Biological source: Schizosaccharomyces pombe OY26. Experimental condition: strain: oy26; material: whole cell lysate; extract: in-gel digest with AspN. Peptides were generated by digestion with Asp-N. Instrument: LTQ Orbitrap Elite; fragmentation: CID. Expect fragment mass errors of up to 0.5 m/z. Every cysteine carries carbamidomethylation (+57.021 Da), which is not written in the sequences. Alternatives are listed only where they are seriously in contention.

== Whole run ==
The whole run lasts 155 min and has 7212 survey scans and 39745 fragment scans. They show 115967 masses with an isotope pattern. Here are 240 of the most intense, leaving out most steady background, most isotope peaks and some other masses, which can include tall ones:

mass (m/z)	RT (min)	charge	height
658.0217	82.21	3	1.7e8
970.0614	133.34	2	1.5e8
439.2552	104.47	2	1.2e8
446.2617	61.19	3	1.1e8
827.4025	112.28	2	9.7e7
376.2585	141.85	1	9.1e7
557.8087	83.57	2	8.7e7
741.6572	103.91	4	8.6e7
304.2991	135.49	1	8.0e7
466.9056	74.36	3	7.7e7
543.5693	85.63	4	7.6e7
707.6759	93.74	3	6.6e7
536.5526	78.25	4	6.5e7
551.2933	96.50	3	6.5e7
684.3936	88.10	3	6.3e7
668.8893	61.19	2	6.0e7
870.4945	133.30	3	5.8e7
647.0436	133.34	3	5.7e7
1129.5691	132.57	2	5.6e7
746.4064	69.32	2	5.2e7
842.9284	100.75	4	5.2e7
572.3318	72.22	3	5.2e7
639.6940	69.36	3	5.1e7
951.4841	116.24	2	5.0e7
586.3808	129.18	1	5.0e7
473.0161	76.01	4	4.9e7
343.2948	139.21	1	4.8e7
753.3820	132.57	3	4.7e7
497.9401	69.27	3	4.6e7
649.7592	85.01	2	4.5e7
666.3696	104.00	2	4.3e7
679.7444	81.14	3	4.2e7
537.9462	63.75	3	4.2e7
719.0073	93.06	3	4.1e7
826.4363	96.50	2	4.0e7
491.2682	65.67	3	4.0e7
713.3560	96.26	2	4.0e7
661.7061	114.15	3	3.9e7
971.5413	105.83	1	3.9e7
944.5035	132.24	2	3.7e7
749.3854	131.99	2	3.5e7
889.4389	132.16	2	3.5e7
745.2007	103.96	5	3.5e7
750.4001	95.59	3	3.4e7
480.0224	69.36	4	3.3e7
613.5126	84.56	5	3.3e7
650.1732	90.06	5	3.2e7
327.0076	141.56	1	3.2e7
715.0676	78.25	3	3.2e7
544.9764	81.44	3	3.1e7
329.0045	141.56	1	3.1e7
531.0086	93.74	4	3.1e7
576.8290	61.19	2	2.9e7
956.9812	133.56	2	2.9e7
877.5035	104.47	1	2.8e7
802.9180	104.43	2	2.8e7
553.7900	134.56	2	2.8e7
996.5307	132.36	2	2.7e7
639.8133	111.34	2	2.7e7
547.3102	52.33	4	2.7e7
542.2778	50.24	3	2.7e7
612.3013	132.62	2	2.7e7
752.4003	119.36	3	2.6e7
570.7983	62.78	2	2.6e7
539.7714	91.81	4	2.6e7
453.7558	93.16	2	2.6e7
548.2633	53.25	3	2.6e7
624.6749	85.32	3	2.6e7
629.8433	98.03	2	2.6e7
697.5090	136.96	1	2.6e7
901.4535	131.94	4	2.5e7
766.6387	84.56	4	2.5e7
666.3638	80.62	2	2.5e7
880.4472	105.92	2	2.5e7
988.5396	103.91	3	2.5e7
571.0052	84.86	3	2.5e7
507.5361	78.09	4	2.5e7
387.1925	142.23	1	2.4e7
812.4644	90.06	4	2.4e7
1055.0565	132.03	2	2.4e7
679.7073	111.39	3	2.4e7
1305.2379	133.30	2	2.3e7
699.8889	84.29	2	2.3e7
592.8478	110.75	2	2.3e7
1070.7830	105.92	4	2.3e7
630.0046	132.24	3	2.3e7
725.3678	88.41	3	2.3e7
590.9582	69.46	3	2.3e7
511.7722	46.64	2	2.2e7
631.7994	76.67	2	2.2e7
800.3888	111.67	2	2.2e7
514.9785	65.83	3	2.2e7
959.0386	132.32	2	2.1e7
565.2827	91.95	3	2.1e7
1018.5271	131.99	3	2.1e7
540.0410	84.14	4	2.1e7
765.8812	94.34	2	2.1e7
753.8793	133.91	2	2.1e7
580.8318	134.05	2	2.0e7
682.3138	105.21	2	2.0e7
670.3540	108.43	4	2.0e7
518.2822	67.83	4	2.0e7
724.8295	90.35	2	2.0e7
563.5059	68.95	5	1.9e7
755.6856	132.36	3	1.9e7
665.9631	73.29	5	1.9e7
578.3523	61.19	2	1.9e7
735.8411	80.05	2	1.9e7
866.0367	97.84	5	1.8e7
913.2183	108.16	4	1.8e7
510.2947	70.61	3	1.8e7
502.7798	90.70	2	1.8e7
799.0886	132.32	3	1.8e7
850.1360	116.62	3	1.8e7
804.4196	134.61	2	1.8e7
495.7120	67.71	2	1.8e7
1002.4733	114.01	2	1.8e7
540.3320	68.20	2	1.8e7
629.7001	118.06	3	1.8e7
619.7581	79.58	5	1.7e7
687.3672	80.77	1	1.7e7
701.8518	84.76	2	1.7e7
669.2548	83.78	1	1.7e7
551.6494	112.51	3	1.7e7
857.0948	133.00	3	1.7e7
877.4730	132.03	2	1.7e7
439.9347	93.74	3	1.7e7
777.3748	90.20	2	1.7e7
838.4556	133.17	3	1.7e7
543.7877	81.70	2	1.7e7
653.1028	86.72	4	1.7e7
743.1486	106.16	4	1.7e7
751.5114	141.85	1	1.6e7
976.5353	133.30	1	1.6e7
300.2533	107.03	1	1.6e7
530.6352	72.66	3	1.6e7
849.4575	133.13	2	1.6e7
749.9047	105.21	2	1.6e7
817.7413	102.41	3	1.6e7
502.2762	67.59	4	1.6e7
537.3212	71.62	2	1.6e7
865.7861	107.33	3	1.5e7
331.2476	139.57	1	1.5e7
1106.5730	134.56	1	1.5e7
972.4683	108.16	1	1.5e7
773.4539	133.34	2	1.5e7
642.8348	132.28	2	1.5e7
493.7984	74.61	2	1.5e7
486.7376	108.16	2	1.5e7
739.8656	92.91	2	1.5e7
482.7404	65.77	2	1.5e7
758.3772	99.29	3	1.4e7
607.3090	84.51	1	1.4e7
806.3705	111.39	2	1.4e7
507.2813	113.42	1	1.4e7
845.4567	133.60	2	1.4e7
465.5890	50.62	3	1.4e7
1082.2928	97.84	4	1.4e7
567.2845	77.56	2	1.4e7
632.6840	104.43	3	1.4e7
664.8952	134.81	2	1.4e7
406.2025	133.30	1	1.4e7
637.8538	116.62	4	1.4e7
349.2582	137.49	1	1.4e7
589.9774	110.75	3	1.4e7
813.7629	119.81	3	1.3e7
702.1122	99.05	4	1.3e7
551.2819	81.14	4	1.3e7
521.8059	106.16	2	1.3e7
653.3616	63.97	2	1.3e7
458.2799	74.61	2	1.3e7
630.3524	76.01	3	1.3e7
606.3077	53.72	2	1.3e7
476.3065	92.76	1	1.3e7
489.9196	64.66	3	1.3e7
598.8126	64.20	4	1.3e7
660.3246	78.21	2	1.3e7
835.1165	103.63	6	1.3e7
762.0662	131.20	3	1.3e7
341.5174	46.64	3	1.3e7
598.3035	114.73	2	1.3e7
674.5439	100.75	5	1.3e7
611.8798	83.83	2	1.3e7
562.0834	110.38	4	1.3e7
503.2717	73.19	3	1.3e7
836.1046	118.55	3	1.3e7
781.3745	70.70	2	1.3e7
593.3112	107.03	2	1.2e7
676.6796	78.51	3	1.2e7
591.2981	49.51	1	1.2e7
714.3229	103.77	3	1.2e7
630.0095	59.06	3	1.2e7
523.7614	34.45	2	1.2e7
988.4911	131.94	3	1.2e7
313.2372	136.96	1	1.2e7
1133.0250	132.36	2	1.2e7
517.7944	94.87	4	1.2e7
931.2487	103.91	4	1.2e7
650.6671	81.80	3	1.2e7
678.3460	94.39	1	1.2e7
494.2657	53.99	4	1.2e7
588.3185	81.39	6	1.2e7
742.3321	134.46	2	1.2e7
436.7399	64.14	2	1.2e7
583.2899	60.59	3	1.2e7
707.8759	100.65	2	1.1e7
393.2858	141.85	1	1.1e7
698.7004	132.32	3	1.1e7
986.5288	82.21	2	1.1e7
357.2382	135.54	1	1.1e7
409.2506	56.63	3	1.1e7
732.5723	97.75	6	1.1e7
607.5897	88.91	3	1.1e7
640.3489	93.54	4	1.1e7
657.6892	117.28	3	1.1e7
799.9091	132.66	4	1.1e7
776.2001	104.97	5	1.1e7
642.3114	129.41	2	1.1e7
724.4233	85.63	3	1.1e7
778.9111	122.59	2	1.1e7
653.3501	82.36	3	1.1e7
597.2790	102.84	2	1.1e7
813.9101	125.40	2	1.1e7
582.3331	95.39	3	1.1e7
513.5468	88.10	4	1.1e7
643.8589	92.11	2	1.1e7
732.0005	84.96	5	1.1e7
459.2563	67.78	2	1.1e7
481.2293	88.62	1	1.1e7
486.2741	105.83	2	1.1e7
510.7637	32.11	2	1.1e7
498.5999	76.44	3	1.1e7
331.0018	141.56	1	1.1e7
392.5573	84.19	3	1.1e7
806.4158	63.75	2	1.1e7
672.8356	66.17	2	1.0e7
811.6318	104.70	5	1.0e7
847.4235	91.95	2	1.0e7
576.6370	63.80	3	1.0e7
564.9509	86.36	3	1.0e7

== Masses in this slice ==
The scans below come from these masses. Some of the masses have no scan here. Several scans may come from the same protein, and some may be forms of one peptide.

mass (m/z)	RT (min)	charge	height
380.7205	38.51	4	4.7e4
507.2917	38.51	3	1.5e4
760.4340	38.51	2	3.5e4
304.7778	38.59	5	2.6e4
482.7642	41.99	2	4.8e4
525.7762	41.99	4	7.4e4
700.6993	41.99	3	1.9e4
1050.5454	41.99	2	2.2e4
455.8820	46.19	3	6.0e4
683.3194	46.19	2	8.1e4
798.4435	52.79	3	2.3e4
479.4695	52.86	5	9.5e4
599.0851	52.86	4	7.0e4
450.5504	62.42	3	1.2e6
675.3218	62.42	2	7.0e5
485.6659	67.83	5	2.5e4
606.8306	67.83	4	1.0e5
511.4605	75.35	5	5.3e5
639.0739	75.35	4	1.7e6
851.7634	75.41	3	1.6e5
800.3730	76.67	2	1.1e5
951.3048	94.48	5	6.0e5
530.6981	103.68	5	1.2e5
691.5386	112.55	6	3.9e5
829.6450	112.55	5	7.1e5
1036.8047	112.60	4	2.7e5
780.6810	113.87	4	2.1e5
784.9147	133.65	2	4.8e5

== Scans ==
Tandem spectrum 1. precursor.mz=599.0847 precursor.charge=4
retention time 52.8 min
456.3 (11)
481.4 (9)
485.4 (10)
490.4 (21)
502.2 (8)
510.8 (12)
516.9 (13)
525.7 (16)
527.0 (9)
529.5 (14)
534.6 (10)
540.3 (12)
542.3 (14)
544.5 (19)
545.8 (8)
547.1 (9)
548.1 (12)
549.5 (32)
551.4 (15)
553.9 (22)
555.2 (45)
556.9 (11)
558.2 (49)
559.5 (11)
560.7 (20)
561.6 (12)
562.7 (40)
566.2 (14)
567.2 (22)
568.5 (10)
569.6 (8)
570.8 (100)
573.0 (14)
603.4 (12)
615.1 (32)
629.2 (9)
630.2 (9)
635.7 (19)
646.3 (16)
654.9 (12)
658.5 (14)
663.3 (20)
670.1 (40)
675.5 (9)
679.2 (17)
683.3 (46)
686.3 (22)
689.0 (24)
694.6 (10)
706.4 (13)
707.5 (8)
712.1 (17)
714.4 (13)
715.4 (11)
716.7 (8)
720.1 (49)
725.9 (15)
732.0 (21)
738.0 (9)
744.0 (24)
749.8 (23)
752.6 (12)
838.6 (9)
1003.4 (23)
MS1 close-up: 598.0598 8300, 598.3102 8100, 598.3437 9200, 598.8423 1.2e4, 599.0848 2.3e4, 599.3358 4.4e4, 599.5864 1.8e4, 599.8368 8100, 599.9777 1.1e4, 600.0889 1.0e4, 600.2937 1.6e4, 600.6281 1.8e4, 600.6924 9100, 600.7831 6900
Top candidate: DSQKKVGFFKPKSNAQLTKLE - almost certain, 99%
Protein: Probable Rho-GTPase-activating protein 7 (rga7, O94466)
Ions assigned: [(490.4, "y4+"), (555.2, "b15+++"), (566.2, "y10++"), (603.4, "y5+"), (615.1, "y11++"), (686.3, "b6+"), (752.6, "y13++"), (1003.4, "y9+")]

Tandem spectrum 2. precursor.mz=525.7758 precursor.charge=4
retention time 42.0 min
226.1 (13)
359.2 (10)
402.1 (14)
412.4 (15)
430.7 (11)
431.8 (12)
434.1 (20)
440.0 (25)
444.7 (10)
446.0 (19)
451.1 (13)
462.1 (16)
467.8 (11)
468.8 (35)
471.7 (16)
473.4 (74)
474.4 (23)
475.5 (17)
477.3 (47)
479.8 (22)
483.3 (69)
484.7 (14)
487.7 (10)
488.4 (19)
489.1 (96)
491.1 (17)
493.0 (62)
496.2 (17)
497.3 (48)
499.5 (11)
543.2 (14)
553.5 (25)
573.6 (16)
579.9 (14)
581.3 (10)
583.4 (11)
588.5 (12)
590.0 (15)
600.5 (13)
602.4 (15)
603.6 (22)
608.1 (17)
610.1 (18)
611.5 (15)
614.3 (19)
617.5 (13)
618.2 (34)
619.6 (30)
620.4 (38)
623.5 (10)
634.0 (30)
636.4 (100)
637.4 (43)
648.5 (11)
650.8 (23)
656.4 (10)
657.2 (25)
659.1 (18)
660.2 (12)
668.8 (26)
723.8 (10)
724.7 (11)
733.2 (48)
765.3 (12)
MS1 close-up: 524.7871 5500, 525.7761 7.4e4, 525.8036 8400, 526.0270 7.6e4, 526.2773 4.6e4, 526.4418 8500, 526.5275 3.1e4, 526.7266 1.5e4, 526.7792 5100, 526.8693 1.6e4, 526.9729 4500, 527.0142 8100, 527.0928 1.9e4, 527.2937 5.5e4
Top candidate: DKSKSRFKGAETEYNRAL - almost certain, 99%
Protein: Probable Rho-GTPase-activating protein 7 (rga7, O94466)
Ions assigned: [(359.2, "y3+"), (473.4, "y4+"), (474.4, "y4+ isotope"), (489.1, "b13+++ or b8++"), (553.5, "b10++ or y10-H2O++"), (618.2, "b11++ or y5-H2O+"), (636.4, "y5+"), (637.4, "y5+ isotope"), (733.2, "b13++"), (765.3, "y6+")]

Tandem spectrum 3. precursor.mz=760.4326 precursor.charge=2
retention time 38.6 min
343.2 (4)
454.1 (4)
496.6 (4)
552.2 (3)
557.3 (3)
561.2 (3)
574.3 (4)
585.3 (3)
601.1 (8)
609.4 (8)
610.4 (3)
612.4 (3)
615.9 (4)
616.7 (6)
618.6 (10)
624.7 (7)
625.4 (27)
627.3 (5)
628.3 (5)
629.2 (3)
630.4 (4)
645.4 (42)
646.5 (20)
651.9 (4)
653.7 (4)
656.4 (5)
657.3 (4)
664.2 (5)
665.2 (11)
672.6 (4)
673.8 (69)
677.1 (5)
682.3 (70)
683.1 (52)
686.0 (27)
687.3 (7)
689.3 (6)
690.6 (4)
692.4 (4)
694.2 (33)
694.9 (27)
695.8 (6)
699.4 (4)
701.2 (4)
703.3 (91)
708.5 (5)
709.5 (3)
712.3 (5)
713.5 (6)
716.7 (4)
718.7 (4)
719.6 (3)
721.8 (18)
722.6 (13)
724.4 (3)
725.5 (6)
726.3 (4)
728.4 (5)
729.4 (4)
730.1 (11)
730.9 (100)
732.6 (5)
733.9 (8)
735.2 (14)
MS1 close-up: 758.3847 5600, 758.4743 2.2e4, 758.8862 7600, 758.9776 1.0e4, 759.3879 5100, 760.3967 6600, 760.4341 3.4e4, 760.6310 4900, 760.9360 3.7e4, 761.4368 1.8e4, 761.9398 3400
Top candidate: DKKSFIRWRQR - highly likely, 90%
Protein: Hsp90 co-chaperone Cdc37 (cdc37, O94740)
Ions assigned: [(609.4, "b9++"), (645.4, "y4+"), (646.5, "y4+ isotope"), (703.3, "y10++")]

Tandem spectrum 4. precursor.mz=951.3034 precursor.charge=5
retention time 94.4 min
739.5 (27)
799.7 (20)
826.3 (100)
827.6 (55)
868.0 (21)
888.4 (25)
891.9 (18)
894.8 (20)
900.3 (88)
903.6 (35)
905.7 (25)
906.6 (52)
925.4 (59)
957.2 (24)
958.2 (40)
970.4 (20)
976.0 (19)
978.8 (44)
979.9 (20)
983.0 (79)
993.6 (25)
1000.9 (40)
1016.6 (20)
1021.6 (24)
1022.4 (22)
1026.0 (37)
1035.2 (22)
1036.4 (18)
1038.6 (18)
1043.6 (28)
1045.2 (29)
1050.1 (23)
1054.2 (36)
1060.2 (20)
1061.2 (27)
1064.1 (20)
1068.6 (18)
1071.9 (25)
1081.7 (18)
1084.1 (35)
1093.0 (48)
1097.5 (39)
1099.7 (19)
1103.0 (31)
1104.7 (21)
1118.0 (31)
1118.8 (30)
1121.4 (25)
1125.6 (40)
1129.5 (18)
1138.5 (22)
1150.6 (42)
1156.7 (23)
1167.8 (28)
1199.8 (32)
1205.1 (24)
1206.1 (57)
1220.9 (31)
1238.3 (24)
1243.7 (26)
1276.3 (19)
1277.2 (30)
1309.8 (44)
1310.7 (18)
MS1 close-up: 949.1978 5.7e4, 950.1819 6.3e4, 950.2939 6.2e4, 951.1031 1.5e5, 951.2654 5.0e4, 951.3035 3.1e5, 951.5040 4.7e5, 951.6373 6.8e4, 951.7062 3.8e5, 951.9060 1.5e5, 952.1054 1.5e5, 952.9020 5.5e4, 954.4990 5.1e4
Top candidate: unidentified

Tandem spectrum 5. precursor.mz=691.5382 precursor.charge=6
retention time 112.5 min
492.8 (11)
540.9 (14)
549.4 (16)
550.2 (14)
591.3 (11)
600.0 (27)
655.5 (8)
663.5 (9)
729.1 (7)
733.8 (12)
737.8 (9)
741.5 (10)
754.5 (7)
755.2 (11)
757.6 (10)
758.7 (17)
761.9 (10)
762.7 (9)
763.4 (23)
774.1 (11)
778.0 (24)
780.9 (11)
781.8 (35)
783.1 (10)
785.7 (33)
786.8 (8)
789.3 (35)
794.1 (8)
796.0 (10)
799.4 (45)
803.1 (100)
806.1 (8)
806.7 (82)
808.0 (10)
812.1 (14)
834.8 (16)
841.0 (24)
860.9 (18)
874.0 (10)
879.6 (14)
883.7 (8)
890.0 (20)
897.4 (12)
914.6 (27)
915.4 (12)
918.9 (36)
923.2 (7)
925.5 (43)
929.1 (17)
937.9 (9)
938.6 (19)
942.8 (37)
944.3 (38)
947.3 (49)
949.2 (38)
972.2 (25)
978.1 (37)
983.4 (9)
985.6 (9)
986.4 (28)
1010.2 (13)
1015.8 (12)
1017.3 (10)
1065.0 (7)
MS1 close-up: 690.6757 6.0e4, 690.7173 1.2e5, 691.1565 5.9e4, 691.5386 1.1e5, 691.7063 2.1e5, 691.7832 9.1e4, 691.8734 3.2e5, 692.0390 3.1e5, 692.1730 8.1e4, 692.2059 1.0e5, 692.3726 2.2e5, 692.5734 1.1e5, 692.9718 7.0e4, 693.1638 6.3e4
Top candidate: DQINRPIFLTYFPLEIKSFYMKRVVDRPELTESV - about even, 60%
Protein: Probable asparagine--tRNA ligase, cytoplasmic (nrs1, O94567), if the peptide is right
Ions assigned: [(492.8, "b8++"), (549.4, "b9++"), (600.0, "b10++"), (729.1, "y18+++")]

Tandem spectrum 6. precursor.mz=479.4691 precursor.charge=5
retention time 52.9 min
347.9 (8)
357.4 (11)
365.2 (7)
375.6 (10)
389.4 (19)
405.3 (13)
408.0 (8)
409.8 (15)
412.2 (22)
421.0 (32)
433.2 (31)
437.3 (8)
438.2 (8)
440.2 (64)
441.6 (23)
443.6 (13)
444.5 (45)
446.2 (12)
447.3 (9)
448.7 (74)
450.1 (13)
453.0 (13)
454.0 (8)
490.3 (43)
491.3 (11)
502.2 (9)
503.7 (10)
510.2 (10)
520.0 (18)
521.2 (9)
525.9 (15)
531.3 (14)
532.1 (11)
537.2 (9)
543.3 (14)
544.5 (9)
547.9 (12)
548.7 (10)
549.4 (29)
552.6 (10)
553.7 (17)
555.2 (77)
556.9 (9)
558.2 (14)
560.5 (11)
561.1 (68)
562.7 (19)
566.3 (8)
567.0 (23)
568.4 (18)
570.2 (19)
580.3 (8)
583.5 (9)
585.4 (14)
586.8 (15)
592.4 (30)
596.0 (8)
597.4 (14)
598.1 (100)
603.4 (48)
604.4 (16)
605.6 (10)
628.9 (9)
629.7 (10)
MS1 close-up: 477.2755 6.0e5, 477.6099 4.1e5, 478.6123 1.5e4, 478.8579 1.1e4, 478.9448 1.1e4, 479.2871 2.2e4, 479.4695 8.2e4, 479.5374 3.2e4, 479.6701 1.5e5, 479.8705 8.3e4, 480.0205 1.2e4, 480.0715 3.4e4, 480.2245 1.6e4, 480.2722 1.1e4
The same neutral mass as scan 1, at another charge and at about the same time. The peaks in common include scan 1's b15+++, y4+ and y5+.
Top candidate: DSQKKVGFFKPKSNAQLTKLE - almost certain, 99%
Protein: Probable Rho-GTPase-activating protein 7 (rga7, O94466)
Ions assigned: [(490.3, "y4+"), (491.3, "y4+ isotope"), (555.2, "b15+++"), (583.5, "b10++"), (603.4, "y5+"), (604.4, "y5+ isotope")]

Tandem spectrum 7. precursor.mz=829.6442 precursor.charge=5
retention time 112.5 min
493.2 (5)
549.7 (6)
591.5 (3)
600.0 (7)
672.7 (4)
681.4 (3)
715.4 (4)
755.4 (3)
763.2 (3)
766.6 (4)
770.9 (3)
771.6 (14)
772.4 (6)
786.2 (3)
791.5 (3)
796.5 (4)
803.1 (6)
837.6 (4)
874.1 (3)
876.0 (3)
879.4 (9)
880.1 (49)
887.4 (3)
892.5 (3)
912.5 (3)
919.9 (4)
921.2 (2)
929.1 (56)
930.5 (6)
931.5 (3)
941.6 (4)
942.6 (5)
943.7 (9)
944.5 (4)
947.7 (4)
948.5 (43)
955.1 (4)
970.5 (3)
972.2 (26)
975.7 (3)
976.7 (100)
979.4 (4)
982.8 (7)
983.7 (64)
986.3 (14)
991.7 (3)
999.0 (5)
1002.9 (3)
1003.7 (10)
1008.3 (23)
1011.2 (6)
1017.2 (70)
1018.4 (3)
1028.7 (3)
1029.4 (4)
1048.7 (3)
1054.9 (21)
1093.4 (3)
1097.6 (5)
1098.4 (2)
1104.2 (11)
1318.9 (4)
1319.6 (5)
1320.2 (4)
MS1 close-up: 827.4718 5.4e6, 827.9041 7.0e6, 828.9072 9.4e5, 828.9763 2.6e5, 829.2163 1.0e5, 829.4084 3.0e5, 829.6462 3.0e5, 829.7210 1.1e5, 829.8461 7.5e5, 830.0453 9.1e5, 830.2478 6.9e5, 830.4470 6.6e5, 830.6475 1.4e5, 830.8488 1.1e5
Top candidate: DQINRPIFLTYFPLEIKSFYMKRVVDRPELTESV - highly likely, 90%
Protein: Probable asparagine--tRNA ligase, cytoplasmic (nrs1, O94567)
Ions assigned: [(879.4, "y22+++"), (912.5, "y8-H2O+"), (930.5, "y8+"), (931.5, "y8+ isotope"), (972.2, "b16-H2O++"), (1097.6, "b9+"), (1318.9, "y22++")]

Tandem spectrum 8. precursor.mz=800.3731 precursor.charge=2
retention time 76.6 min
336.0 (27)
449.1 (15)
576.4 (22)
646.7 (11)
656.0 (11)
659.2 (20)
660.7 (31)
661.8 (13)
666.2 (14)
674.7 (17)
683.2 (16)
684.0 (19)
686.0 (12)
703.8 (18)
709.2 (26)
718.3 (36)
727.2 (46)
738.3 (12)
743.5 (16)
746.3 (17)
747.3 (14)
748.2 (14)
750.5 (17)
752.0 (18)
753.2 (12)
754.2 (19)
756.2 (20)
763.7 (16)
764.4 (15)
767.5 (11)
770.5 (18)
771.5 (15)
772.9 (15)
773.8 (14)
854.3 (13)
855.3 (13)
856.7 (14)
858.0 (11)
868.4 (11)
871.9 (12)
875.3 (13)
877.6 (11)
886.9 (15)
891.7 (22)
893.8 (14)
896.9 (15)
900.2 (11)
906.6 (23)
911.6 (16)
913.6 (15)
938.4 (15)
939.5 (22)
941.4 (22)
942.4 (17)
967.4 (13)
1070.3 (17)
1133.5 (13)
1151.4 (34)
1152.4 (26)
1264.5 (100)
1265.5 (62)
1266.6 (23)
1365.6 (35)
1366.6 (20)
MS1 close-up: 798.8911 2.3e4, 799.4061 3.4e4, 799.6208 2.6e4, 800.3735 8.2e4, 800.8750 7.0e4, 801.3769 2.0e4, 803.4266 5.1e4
Top candidate: DTLEAESKNYITSE - almost certain, 99%
Protein: Hsp90 co-chaperone Cdc37 (cdc37, O94740)
Ions assigned: [(336.0, "y3+"), (449.1, "y4+"), (659.2, "b6+"), (709.2, "y6-NH3+"), (727.2, "b13++"), (746.3, "b7+"), (854.3, "y7+"), (941.4, "y8+"), (1070.3, "y9+"), (1151.4, "b10+"), (1152.4, "b10+ isotope"), (1264.5, "b11+"), (1265.5, "b11+ isotope"), (1365.6, "b12+"), (1366.6, "b12+ isotope")]

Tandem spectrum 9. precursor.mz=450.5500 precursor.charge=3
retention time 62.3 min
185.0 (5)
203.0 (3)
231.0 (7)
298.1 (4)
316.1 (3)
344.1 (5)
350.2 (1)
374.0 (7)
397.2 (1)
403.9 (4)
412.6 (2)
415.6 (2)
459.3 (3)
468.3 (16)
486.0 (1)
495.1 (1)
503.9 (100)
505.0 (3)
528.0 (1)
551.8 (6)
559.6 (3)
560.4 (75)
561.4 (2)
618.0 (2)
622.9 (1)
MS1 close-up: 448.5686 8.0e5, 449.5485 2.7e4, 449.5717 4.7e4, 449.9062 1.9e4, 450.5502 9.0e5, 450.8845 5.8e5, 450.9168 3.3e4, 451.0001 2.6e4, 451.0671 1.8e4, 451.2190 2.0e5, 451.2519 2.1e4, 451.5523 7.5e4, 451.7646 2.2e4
Top candidate: DDIAEAAERKMT - almost certain, 99%
Protein: Probable asparagine--tRNA ligase, cytoplasmic (nrs1, O94567)
Ions assigned: [(203.0, "a2+"), (231.0, "b2+"), (316.1, "a3+"), (344.1, "b3+"), (374.0, "y10+++"), (403.9, "y7++"), (459.3, "y8-H2O++"), (468.3, "y8++"), (503.9, "y9++"), (560.4, "y10++")]

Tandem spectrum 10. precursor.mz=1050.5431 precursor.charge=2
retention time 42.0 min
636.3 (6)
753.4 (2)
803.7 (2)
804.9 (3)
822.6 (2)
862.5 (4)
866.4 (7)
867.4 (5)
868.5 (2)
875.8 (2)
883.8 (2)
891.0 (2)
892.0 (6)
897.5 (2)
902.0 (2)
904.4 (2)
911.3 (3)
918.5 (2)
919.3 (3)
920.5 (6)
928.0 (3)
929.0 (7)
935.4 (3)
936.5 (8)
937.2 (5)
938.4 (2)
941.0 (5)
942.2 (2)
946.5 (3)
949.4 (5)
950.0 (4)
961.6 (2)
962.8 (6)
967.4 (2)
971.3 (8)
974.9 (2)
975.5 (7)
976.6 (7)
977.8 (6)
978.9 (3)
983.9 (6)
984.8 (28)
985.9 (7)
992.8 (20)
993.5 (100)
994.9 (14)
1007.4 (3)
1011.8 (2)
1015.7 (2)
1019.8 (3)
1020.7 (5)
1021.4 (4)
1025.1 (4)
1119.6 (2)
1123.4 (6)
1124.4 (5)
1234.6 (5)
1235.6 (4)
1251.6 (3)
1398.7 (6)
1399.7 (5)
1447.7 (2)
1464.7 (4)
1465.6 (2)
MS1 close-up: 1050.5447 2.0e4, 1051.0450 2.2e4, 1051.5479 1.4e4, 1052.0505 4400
Top candidate: DKSKSRFKGAETEYNRAL - almost certain, 99%
Protein: Probable Rho-GTPase-activating protein 7 (rga7, O94466)
Ions assigned: [(636.3, "y5+"), (866.4, "y7+"), (867.4, "y7+ isotope"), (984.8, "b17++"), (993.5, "y17++"), (1123.4, "y10+"), (1124.4, "y10+ isotope"), (1251.6, "y11+"), (1398.7, "y12+"), (1399.7, "y12+ isotope"), (1447.7, "b13-NH3+"), (1464.7, "b13+"), (1465.6, "b13+ isotope")]

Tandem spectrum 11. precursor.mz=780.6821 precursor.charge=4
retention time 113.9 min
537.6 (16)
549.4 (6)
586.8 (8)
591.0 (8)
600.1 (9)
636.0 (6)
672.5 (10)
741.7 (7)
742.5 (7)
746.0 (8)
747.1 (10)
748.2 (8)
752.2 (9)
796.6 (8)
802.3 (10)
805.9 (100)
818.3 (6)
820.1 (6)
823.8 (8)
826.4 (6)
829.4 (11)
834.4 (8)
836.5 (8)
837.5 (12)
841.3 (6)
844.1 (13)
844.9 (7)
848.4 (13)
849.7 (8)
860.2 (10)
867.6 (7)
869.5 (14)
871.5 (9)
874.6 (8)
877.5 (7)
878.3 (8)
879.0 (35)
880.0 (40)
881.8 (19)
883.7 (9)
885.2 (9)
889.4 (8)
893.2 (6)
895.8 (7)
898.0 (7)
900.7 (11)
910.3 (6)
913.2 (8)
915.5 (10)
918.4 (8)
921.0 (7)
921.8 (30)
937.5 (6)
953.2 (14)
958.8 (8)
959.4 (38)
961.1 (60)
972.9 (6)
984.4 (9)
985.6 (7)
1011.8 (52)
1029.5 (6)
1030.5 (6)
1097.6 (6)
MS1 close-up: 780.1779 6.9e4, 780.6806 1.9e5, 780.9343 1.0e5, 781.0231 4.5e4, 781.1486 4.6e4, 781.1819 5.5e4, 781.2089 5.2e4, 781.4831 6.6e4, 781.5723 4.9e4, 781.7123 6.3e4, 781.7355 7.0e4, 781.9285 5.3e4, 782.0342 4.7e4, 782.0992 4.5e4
Top candidate: DQINRPIFLTYFPLEIKSFYMKRVV isolated at M+2 - almost certain, 99%
Protein: Probable asparagine--tRNA ligase, cytoplasmic (nrs1, O94567)
Ions assigned: [(537.6, "y13+++"), (600.1, "b10++"), (746.0, "b12-H2O++"), (805.9, "y13++"), (837.5, "b7+"), (860.2, "b14++"), (879.0, "y14++"), (984.4, "b8+"), (985.6, "b8+ isotope"), (1029.5, "y8+"), (1097.6, "b9+")]

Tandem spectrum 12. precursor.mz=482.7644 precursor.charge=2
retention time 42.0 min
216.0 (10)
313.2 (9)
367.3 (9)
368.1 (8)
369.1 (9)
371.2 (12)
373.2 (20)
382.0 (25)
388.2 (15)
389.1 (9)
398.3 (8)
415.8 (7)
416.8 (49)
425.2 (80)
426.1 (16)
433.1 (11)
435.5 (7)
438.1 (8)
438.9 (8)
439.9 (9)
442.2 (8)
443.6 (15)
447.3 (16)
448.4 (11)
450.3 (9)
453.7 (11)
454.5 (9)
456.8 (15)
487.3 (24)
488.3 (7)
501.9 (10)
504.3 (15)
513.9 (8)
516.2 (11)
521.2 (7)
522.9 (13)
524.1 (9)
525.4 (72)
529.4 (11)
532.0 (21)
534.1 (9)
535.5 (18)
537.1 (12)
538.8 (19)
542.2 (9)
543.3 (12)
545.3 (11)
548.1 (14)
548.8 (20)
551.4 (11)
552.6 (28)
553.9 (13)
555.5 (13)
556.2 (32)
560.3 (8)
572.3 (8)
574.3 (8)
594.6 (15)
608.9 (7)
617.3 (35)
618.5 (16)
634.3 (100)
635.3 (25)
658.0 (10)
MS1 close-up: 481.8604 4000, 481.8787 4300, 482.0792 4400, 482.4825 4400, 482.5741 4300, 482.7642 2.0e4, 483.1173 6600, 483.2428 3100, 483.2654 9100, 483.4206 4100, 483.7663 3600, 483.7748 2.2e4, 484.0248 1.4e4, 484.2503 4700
Top candidate: no reliable match

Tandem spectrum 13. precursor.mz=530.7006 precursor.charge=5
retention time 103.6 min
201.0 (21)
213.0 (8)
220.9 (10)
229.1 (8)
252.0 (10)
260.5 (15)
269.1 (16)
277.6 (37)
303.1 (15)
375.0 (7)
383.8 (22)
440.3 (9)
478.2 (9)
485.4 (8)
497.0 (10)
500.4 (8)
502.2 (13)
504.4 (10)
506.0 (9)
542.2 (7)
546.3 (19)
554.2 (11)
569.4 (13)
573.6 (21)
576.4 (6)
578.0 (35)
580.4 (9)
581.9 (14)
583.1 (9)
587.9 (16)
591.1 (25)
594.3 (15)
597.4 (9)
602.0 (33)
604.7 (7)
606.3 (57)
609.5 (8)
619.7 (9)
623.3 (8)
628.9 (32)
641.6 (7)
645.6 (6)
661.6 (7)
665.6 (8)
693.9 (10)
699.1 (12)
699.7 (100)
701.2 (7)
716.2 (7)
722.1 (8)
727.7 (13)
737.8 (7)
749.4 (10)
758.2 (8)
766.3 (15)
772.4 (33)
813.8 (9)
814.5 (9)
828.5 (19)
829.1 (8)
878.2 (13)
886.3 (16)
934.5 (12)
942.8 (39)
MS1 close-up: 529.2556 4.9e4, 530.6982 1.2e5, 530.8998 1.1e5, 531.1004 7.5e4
Top candidate: DLLKIFFRELREPLIPDNHQR - almost certain, 99%
Protein: Probable Rho-GTPase-activating protein 7 (rga7, O94466)
Ions assigned: [(220.9, "y3++"), (229.1, "b2+"), (277.6, "y4++"), (303.1, "y2+"), (383.8, "y6++"), (440.3, "y3+"), (478.2, "b11+++"), (497.0, "y8++ or y12+++"), (554.2, "y4+"), (581.9, "b9++"), (628.9, "b15+++"), (699.7, "b17+++"), (727.7, "y17+++"), (749.4, "y6-NH3+"), (766.3, "y6+"), (886.3, "b14++"), (942.8, "b15++")]

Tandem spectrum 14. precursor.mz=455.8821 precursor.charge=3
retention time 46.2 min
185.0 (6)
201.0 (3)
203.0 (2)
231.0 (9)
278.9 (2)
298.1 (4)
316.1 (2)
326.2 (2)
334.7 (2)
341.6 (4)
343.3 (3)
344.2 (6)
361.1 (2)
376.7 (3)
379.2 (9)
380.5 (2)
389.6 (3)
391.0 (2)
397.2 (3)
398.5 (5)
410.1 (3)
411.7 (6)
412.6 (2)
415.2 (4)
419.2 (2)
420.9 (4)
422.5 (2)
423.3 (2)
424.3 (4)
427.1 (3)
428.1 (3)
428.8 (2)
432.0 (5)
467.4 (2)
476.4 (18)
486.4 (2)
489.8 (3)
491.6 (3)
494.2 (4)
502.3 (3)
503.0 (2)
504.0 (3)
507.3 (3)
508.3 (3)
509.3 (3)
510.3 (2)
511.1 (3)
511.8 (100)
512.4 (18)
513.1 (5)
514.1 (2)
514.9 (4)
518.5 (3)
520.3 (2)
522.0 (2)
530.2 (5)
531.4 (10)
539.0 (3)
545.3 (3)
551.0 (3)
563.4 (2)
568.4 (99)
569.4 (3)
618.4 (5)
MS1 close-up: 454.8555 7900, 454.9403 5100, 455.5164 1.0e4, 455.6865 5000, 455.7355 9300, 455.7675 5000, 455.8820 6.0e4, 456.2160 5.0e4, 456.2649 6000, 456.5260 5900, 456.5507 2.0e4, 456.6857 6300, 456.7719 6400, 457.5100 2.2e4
Compared with scan 9, this peptide measures about 16.00 Da heavier. The peaks in common include scan 9's b2+ and b3+. Shifted by that mass, divided by the ion's charge: scan 9's y8++ to 476.4, y9++ to 511.8, y10++ to 568.4, y10+++ to 379.2.
Top candidate: DDIAEAAERKM[+15.9949]T - almost certain, 99%
Protein: Probable asparagine--tRNA ligase, cytoplasmic (nrs1, O94567)
Ions assigned: [(231.0, "b2+"), (344.2, "b3+"), (379.2, "y10+++"), (415.2, "b4+"), (476.4, "y8++"), (511.8, "y9++"), (568.4, "y10++")]

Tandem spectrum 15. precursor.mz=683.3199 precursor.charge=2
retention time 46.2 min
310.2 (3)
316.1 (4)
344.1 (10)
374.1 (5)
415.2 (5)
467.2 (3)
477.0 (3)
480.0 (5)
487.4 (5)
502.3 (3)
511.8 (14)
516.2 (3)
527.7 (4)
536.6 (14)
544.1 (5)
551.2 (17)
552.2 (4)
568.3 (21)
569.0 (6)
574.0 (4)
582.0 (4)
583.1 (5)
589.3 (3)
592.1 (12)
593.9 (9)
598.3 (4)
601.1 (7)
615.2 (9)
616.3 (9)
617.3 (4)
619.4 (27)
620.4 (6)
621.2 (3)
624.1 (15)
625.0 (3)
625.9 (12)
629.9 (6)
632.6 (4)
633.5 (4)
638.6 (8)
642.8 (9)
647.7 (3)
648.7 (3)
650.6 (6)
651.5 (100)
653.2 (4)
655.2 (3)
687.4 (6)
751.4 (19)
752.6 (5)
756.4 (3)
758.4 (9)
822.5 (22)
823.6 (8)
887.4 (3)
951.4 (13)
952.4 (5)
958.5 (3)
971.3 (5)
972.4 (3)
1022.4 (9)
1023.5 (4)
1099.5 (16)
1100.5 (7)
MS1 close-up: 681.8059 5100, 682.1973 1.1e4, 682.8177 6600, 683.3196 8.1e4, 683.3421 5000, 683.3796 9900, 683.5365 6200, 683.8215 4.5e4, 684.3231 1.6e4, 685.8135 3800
Same neutral mass as scan 14, at another charge and at about the same time. The peaks in common include scan 14's b3+, b4+, y9++ and y10++.
Top candidate: DDIAEAAERKM[+15.9949]T - almost certain, 99%
Protein: Probable asparagine--tRNA ligase, cytoplasmic (nrs1, O94567)
Ions assigned: [(316.1, "a3+"), (344.1, "b3+"), (415.2, "b4+"), (511.8, "y9++"), (516.2, "a5+"), (544.1, "b5+"), (551.2, "y4+"), (552.2, "y4+ isotope"), (568.3, "y10++"), (615.2, "b6+"), (625.9, "y11++"), (751.4, "y6+"), (822.5, "y7+"), (823.6, "y7+ isotope"), (951.4, "y8+"), (952.4, "y8+ isotope"), (971.3, "b9+"), (972.4, "b9+ isotope"), (1022.4, "y9+"), (1023.5, "y9+ isotope"), (1099.5, "b10+"), (1100.5, "b10+ isotope")]

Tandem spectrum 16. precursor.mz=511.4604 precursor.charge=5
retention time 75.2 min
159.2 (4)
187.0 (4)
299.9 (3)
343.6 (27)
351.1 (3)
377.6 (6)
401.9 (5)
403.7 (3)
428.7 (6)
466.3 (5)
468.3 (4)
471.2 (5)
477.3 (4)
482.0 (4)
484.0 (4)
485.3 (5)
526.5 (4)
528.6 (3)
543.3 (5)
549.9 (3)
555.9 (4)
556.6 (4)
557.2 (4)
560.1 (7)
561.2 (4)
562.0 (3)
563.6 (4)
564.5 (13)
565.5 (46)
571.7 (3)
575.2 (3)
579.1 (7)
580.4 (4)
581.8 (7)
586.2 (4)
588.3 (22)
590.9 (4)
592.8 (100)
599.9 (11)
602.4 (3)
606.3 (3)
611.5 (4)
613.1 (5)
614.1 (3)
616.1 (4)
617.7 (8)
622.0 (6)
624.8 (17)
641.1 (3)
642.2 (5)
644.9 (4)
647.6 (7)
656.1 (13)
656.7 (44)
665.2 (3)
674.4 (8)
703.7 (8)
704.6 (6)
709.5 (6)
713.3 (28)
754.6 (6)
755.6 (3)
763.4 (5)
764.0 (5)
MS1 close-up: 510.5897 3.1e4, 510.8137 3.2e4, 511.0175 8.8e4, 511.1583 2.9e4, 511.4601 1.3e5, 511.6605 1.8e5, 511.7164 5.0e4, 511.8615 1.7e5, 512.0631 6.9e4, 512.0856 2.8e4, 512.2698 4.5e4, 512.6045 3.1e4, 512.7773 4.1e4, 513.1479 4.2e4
Top candidate: DAIKYLNEHNILTPEGEQHKFG - almost certain, 99%
Protein: Probable asparagine--tRNA ligase, cytoplasmic (nrs1, O94567)
Ions assigned: [(187.0, "b2+"), (351.1, "y3+"), (565.5, "y10++"), (599.9, "b10++"), (656.7, "b11++"), (713.3, "b12++")]

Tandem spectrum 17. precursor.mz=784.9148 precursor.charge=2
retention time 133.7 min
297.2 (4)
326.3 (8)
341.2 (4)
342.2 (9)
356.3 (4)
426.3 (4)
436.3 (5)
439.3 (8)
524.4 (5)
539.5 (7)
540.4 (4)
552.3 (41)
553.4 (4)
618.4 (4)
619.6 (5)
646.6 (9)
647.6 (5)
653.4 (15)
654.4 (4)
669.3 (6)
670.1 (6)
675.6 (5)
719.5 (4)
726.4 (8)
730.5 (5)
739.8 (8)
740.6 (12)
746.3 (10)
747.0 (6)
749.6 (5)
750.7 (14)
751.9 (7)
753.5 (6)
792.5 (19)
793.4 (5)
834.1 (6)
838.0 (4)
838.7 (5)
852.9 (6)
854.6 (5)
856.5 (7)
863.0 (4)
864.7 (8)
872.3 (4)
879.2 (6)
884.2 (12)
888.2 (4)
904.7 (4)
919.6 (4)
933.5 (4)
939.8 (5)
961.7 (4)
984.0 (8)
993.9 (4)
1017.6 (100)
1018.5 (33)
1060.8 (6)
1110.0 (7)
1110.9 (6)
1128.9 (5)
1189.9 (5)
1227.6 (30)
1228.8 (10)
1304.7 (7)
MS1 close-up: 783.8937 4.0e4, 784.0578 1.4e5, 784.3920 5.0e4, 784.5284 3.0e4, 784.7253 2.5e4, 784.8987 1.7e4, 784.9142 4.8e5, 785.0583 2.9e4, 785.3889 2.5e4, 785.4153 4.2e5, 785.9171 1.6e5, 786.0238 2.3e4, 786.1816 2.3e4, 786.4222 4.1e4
Top candidate: DLLPIPQPSVEDFV - almost certain, 98%
Protein: ATP-dependent RNA helicase dbp6 (dbp6, Q76PD3)
Ions assigned: [(342.2, "b3+"), (439.3, "b4+"), (524.4, "a5+"), (552.3, "b5+"), (553.4, "b5+ isotope"), (792.5, "y7+"), (793.4, "y7+ isotope"), (856.5, "b8-H2O+"), (961.7, "b9+"), (1017.6, "y9+"), (1018.5, "y9+ isotope"), (1060.8, "b10+"), (1227.6, "y11+"), (1228.8, "y11+ isotope"), (1304.7, "b12+")]

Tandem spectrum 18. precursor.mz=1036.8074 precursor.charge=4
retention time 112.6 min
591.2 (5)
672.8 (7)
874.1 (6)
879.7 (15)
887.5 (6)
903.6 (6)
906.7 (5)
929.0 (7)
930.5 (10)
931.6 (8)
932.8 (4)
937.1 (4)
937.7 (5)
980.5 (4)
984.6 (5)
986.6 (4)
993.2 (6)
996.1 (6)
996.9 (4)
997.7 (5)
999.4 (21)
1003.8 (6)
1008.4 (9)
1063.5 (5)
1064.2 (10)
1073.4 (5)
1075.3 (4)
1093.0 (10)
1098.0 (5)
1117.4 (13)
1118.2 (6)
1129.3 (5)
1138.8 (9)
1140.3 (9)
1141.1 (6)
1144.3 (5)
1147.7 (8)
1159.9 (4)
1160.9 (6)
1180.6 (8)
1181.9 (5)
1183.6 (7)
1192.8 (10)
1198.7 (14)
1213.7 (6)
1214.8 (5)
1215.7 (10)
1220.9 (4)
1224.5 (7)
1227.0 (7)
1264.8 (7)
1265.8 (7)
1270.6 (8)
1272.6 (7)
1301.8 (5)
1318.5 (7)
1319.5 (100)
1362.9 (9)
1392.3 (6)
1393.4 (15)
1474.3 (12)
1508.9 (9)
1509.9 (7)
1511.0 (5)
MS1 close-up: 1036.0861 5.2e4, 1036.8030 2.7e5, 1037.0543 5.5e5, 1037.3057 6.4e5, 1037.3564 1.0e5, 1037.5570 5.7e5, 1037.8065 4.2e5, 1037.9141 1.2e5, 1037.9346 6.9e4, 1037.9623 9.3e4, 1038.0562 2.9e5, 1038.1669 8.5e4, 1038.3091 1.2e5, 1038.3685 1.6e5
Top candidate: DQINRPIFLTYFPLEIKSFYMKRVVDRPELTESV - highly likely, 90%
Protein: Probable asparagine--tRNA ligase, cytoplasmic (nrs1, O94567)
Ions assigned: [(879.7, "y22+++"), (930.5, "y8+"), (931.6, "y8+ isotope"), (984.6, "b8+"), (1093.0, "y18++"), (1140.3, "y19-H2O++"), (1180.6, "b10-H2O+"), (1198.7, "b10+"), (1213.7, "y20++"), (1270.6, "y21++"), (1392.3, "y23++"), (1474.3, "y24++"), (1508.9, "b12+")]

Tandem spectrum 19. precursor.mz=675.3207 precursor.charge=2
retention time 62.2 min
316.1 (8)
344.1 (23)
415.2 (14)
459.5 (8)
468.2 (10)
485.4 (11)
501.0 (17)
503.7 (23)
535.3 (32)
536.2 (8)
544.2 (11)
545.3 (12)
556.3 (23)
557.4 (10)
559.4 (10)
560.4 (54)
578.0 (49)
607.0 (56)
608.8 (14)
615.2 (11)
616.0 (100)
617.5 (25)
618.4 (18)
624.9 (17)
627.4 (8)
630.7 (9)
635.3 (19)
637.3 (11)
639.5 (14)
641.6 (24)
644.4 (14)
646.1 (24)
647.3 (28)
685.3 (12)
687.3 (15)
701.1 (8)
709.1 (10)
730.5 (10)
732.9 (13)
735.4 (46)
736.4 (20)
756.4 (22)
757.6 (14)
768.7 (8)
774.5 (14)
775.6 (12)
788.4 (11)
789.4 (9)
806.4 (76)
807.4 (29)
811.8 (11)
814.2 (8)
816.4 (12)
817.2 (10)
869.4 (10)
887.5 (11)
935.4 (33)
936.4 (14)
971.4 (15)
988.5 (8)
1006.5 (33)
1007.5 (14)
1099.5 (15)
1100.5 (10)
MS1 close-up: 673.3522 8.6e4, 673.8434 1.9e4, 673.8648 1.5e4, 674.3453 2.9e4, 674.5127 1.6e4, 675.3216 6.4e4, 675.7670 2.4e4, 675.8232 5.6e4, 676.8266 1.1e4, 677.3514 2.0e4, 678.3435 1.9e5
Same neutral mass as scan 9, in a different charge state and at about the same time. Recurring here: scan 9's b3+, y8++, y9++ and y10++.
Top candidate: DDIAEAAERKMT - almost certain, 99%
Protein: Probable asparagine--tRNA ligase, cytoplasmic (nrs1, O94567)
Ions assigned: [(316.1, "a3+"), (344.1, "b3+"), (415.2, "b4+"), (468.2, "y8++"), (503.7, "y9++"), (535.3, "y4+"), (536.2, "y4+ isotope"), (544.2, "b5+"), (560.4, "y10++"), (615.2, "b6+"), (616.0, "b11++"), (647.3, "y5-NH3+"), (735.4, "y6+"), (736.4, "y6+ isotope"), (788.4, "y7-H2O+"), (806.4, "y7+"), (807.4, "y7+ isotope"), (935.4, "y8+"), (936.4, "y8+ isotope"), (971.4, "b9+"), (988.5, "y9-H2O+"), (1006.5, "y9+"), (1007.5, "y9+ isotope"), (1099.5, "b10+"), (1100.5, "b10+ isotope")]

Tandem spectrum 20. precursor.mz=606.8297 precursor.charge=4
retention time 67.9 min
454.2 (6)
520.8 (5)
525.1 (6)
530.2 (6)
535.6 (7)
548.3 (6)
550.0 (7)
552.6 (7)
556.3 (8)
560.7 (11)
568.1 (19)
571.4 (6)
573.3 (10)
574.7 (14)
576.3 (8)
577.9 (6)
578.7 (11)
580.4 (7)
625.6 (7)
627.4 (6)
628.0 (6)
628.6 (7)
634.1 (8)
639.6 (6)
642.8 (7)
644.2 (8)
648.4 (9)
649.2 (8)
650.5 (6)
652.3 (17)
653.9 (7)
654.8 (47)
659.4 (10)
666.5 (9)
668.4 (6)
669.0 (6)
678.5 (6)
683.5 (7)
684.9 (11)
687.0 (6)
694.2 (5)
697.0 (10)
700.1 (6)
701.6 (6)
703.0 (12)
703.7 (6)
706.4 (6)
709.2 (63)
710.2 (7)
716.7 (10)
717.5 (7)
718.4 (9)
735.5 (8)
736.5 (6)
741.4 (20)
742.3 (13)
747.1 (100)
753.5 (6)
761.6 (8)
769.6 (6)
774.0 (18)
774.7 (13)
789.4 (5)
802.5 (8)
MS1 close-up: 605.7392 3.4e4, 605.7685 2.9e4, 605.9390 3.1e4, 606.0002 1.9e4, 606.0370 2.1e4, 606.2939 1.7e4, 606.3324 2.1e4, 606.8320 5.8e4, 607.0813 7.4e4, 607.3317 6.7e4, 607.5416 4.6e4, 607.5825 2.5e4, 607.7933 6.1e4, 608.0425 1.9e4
Top candidate: DANYSTIRHLTIHLAKIKENS - highly likely, 95%
Protein: Probable Rho-GTPase-activating protein 7 (rga7, O94466)
Ions assigned: [(573.3, "y5-NH3+"), (652.3, "b6+"), (654.8, "y17+++"), (709.2, "y18+++"), (718.4, "y6+"), (747.1, "y19+++"), (789.4, "y7+")]

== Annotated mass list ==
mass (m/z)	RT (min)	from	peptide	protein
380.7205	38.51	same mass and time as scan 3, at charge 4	DKKSFIRWRQR	cdc37
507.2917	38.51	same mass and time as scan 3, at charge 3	DKKSFIRWRQR	cdc37
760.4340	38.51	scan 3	DKKSFIRWRQR	cdc37
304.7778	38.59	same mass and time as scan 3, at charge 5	DKKSFIRWRQR	cdc37
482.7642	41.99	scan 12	no label	-
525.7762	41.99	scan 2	DKSKSRFKGAETEYNRAL	rga7
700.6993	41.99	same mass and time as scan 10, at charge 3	DKSKSRFKGAETEYNRAL	rga7
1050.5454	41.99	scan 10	DKSKSRFKGAETEYNRAL	rga7
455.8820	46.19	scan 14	DDIAEAAERKM[+15.9949]T	nrs1
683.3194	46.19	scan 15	DDIAEAAERKM[+15.9949]T	nrs1
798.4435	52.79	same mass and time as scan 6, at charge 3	DSQKKVGFFKPKSNAQLTKLE	rga7
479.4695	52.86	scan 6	DSQKKVGFFKPKSNAQLTKLE	rga7
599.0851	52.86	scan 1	DSQKKVGFFKPKSNAQLTKLE	rga7
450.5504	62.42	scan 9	DDIAEAAERKMT	nrs1
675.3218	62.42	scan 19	DDIAEAAERKMT	nrs1
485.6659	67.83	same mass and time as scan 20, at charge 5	DANYSTIRHLTIHLAKIKENS	rga7
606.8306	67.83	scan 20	DANYSTIRHLTIHLAKIKENS	rga7
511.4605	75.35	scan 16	DAIKYLNEHNILTPEGEQHKFG	nrs1
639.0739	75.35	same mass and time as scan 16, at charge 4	DAIKYLNEHNILTPEGEQHKFG	nrs1
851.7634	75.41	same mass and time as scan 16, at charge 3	DAIKYLNEHNILTPEGEQHKFG	nrs1
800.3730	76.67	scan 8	DTLEAESKNYITSE	cdc37
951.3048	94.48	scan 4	no label	-
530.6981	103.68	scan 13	DLLKIFFRELREPLIPDNHQR	rga7
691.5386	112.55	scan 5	DQINRPIFLTYFPLEIKSFYMKRVVDRPELTESV (uncertain)	nrs1, if the peptide is right
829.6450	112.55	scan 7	DQINRPIFLTYFPLEIKSFYMKRVVDRPELTESV	nrs1
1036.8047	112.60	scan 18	DQINRPIFLTYFPLEIKSFYMKRVVDRPELTESV	nrs1
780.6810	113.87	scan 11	DQINRPIFLTYFPLEIKSFYMKRVV isolated at M+2	nrs1
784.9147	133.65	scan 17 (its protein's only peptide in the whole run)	DLLPIPQPSVEDFV	dbp6 (rests on one peptide)

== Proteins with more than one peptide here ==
- Scans 1, 2, 6, 10, 13 and 20: 4 peptides of Probable Rho-GTPase-activating protein 7 (rga7, O94466). These scans cover residues 166-183, 190-210, 580-600 and 627-647 of its 695 residues.
- Scans 3 and 8: 2 peptides of Hsp90 co-chaperone Cdc37 (cdc37, O94740). These scans cover residues 26-36 and 159-172 of its 466 residues.
- Scans 7, 9, 11, 14, 15, 16, 18 and 19: 4 peptides of Probable asparagine--tRNA ligase, cytoplasmic (nrs1, O94567). These scans cover residues 415-482 of its 568 residues. Scan 5 may belong here too.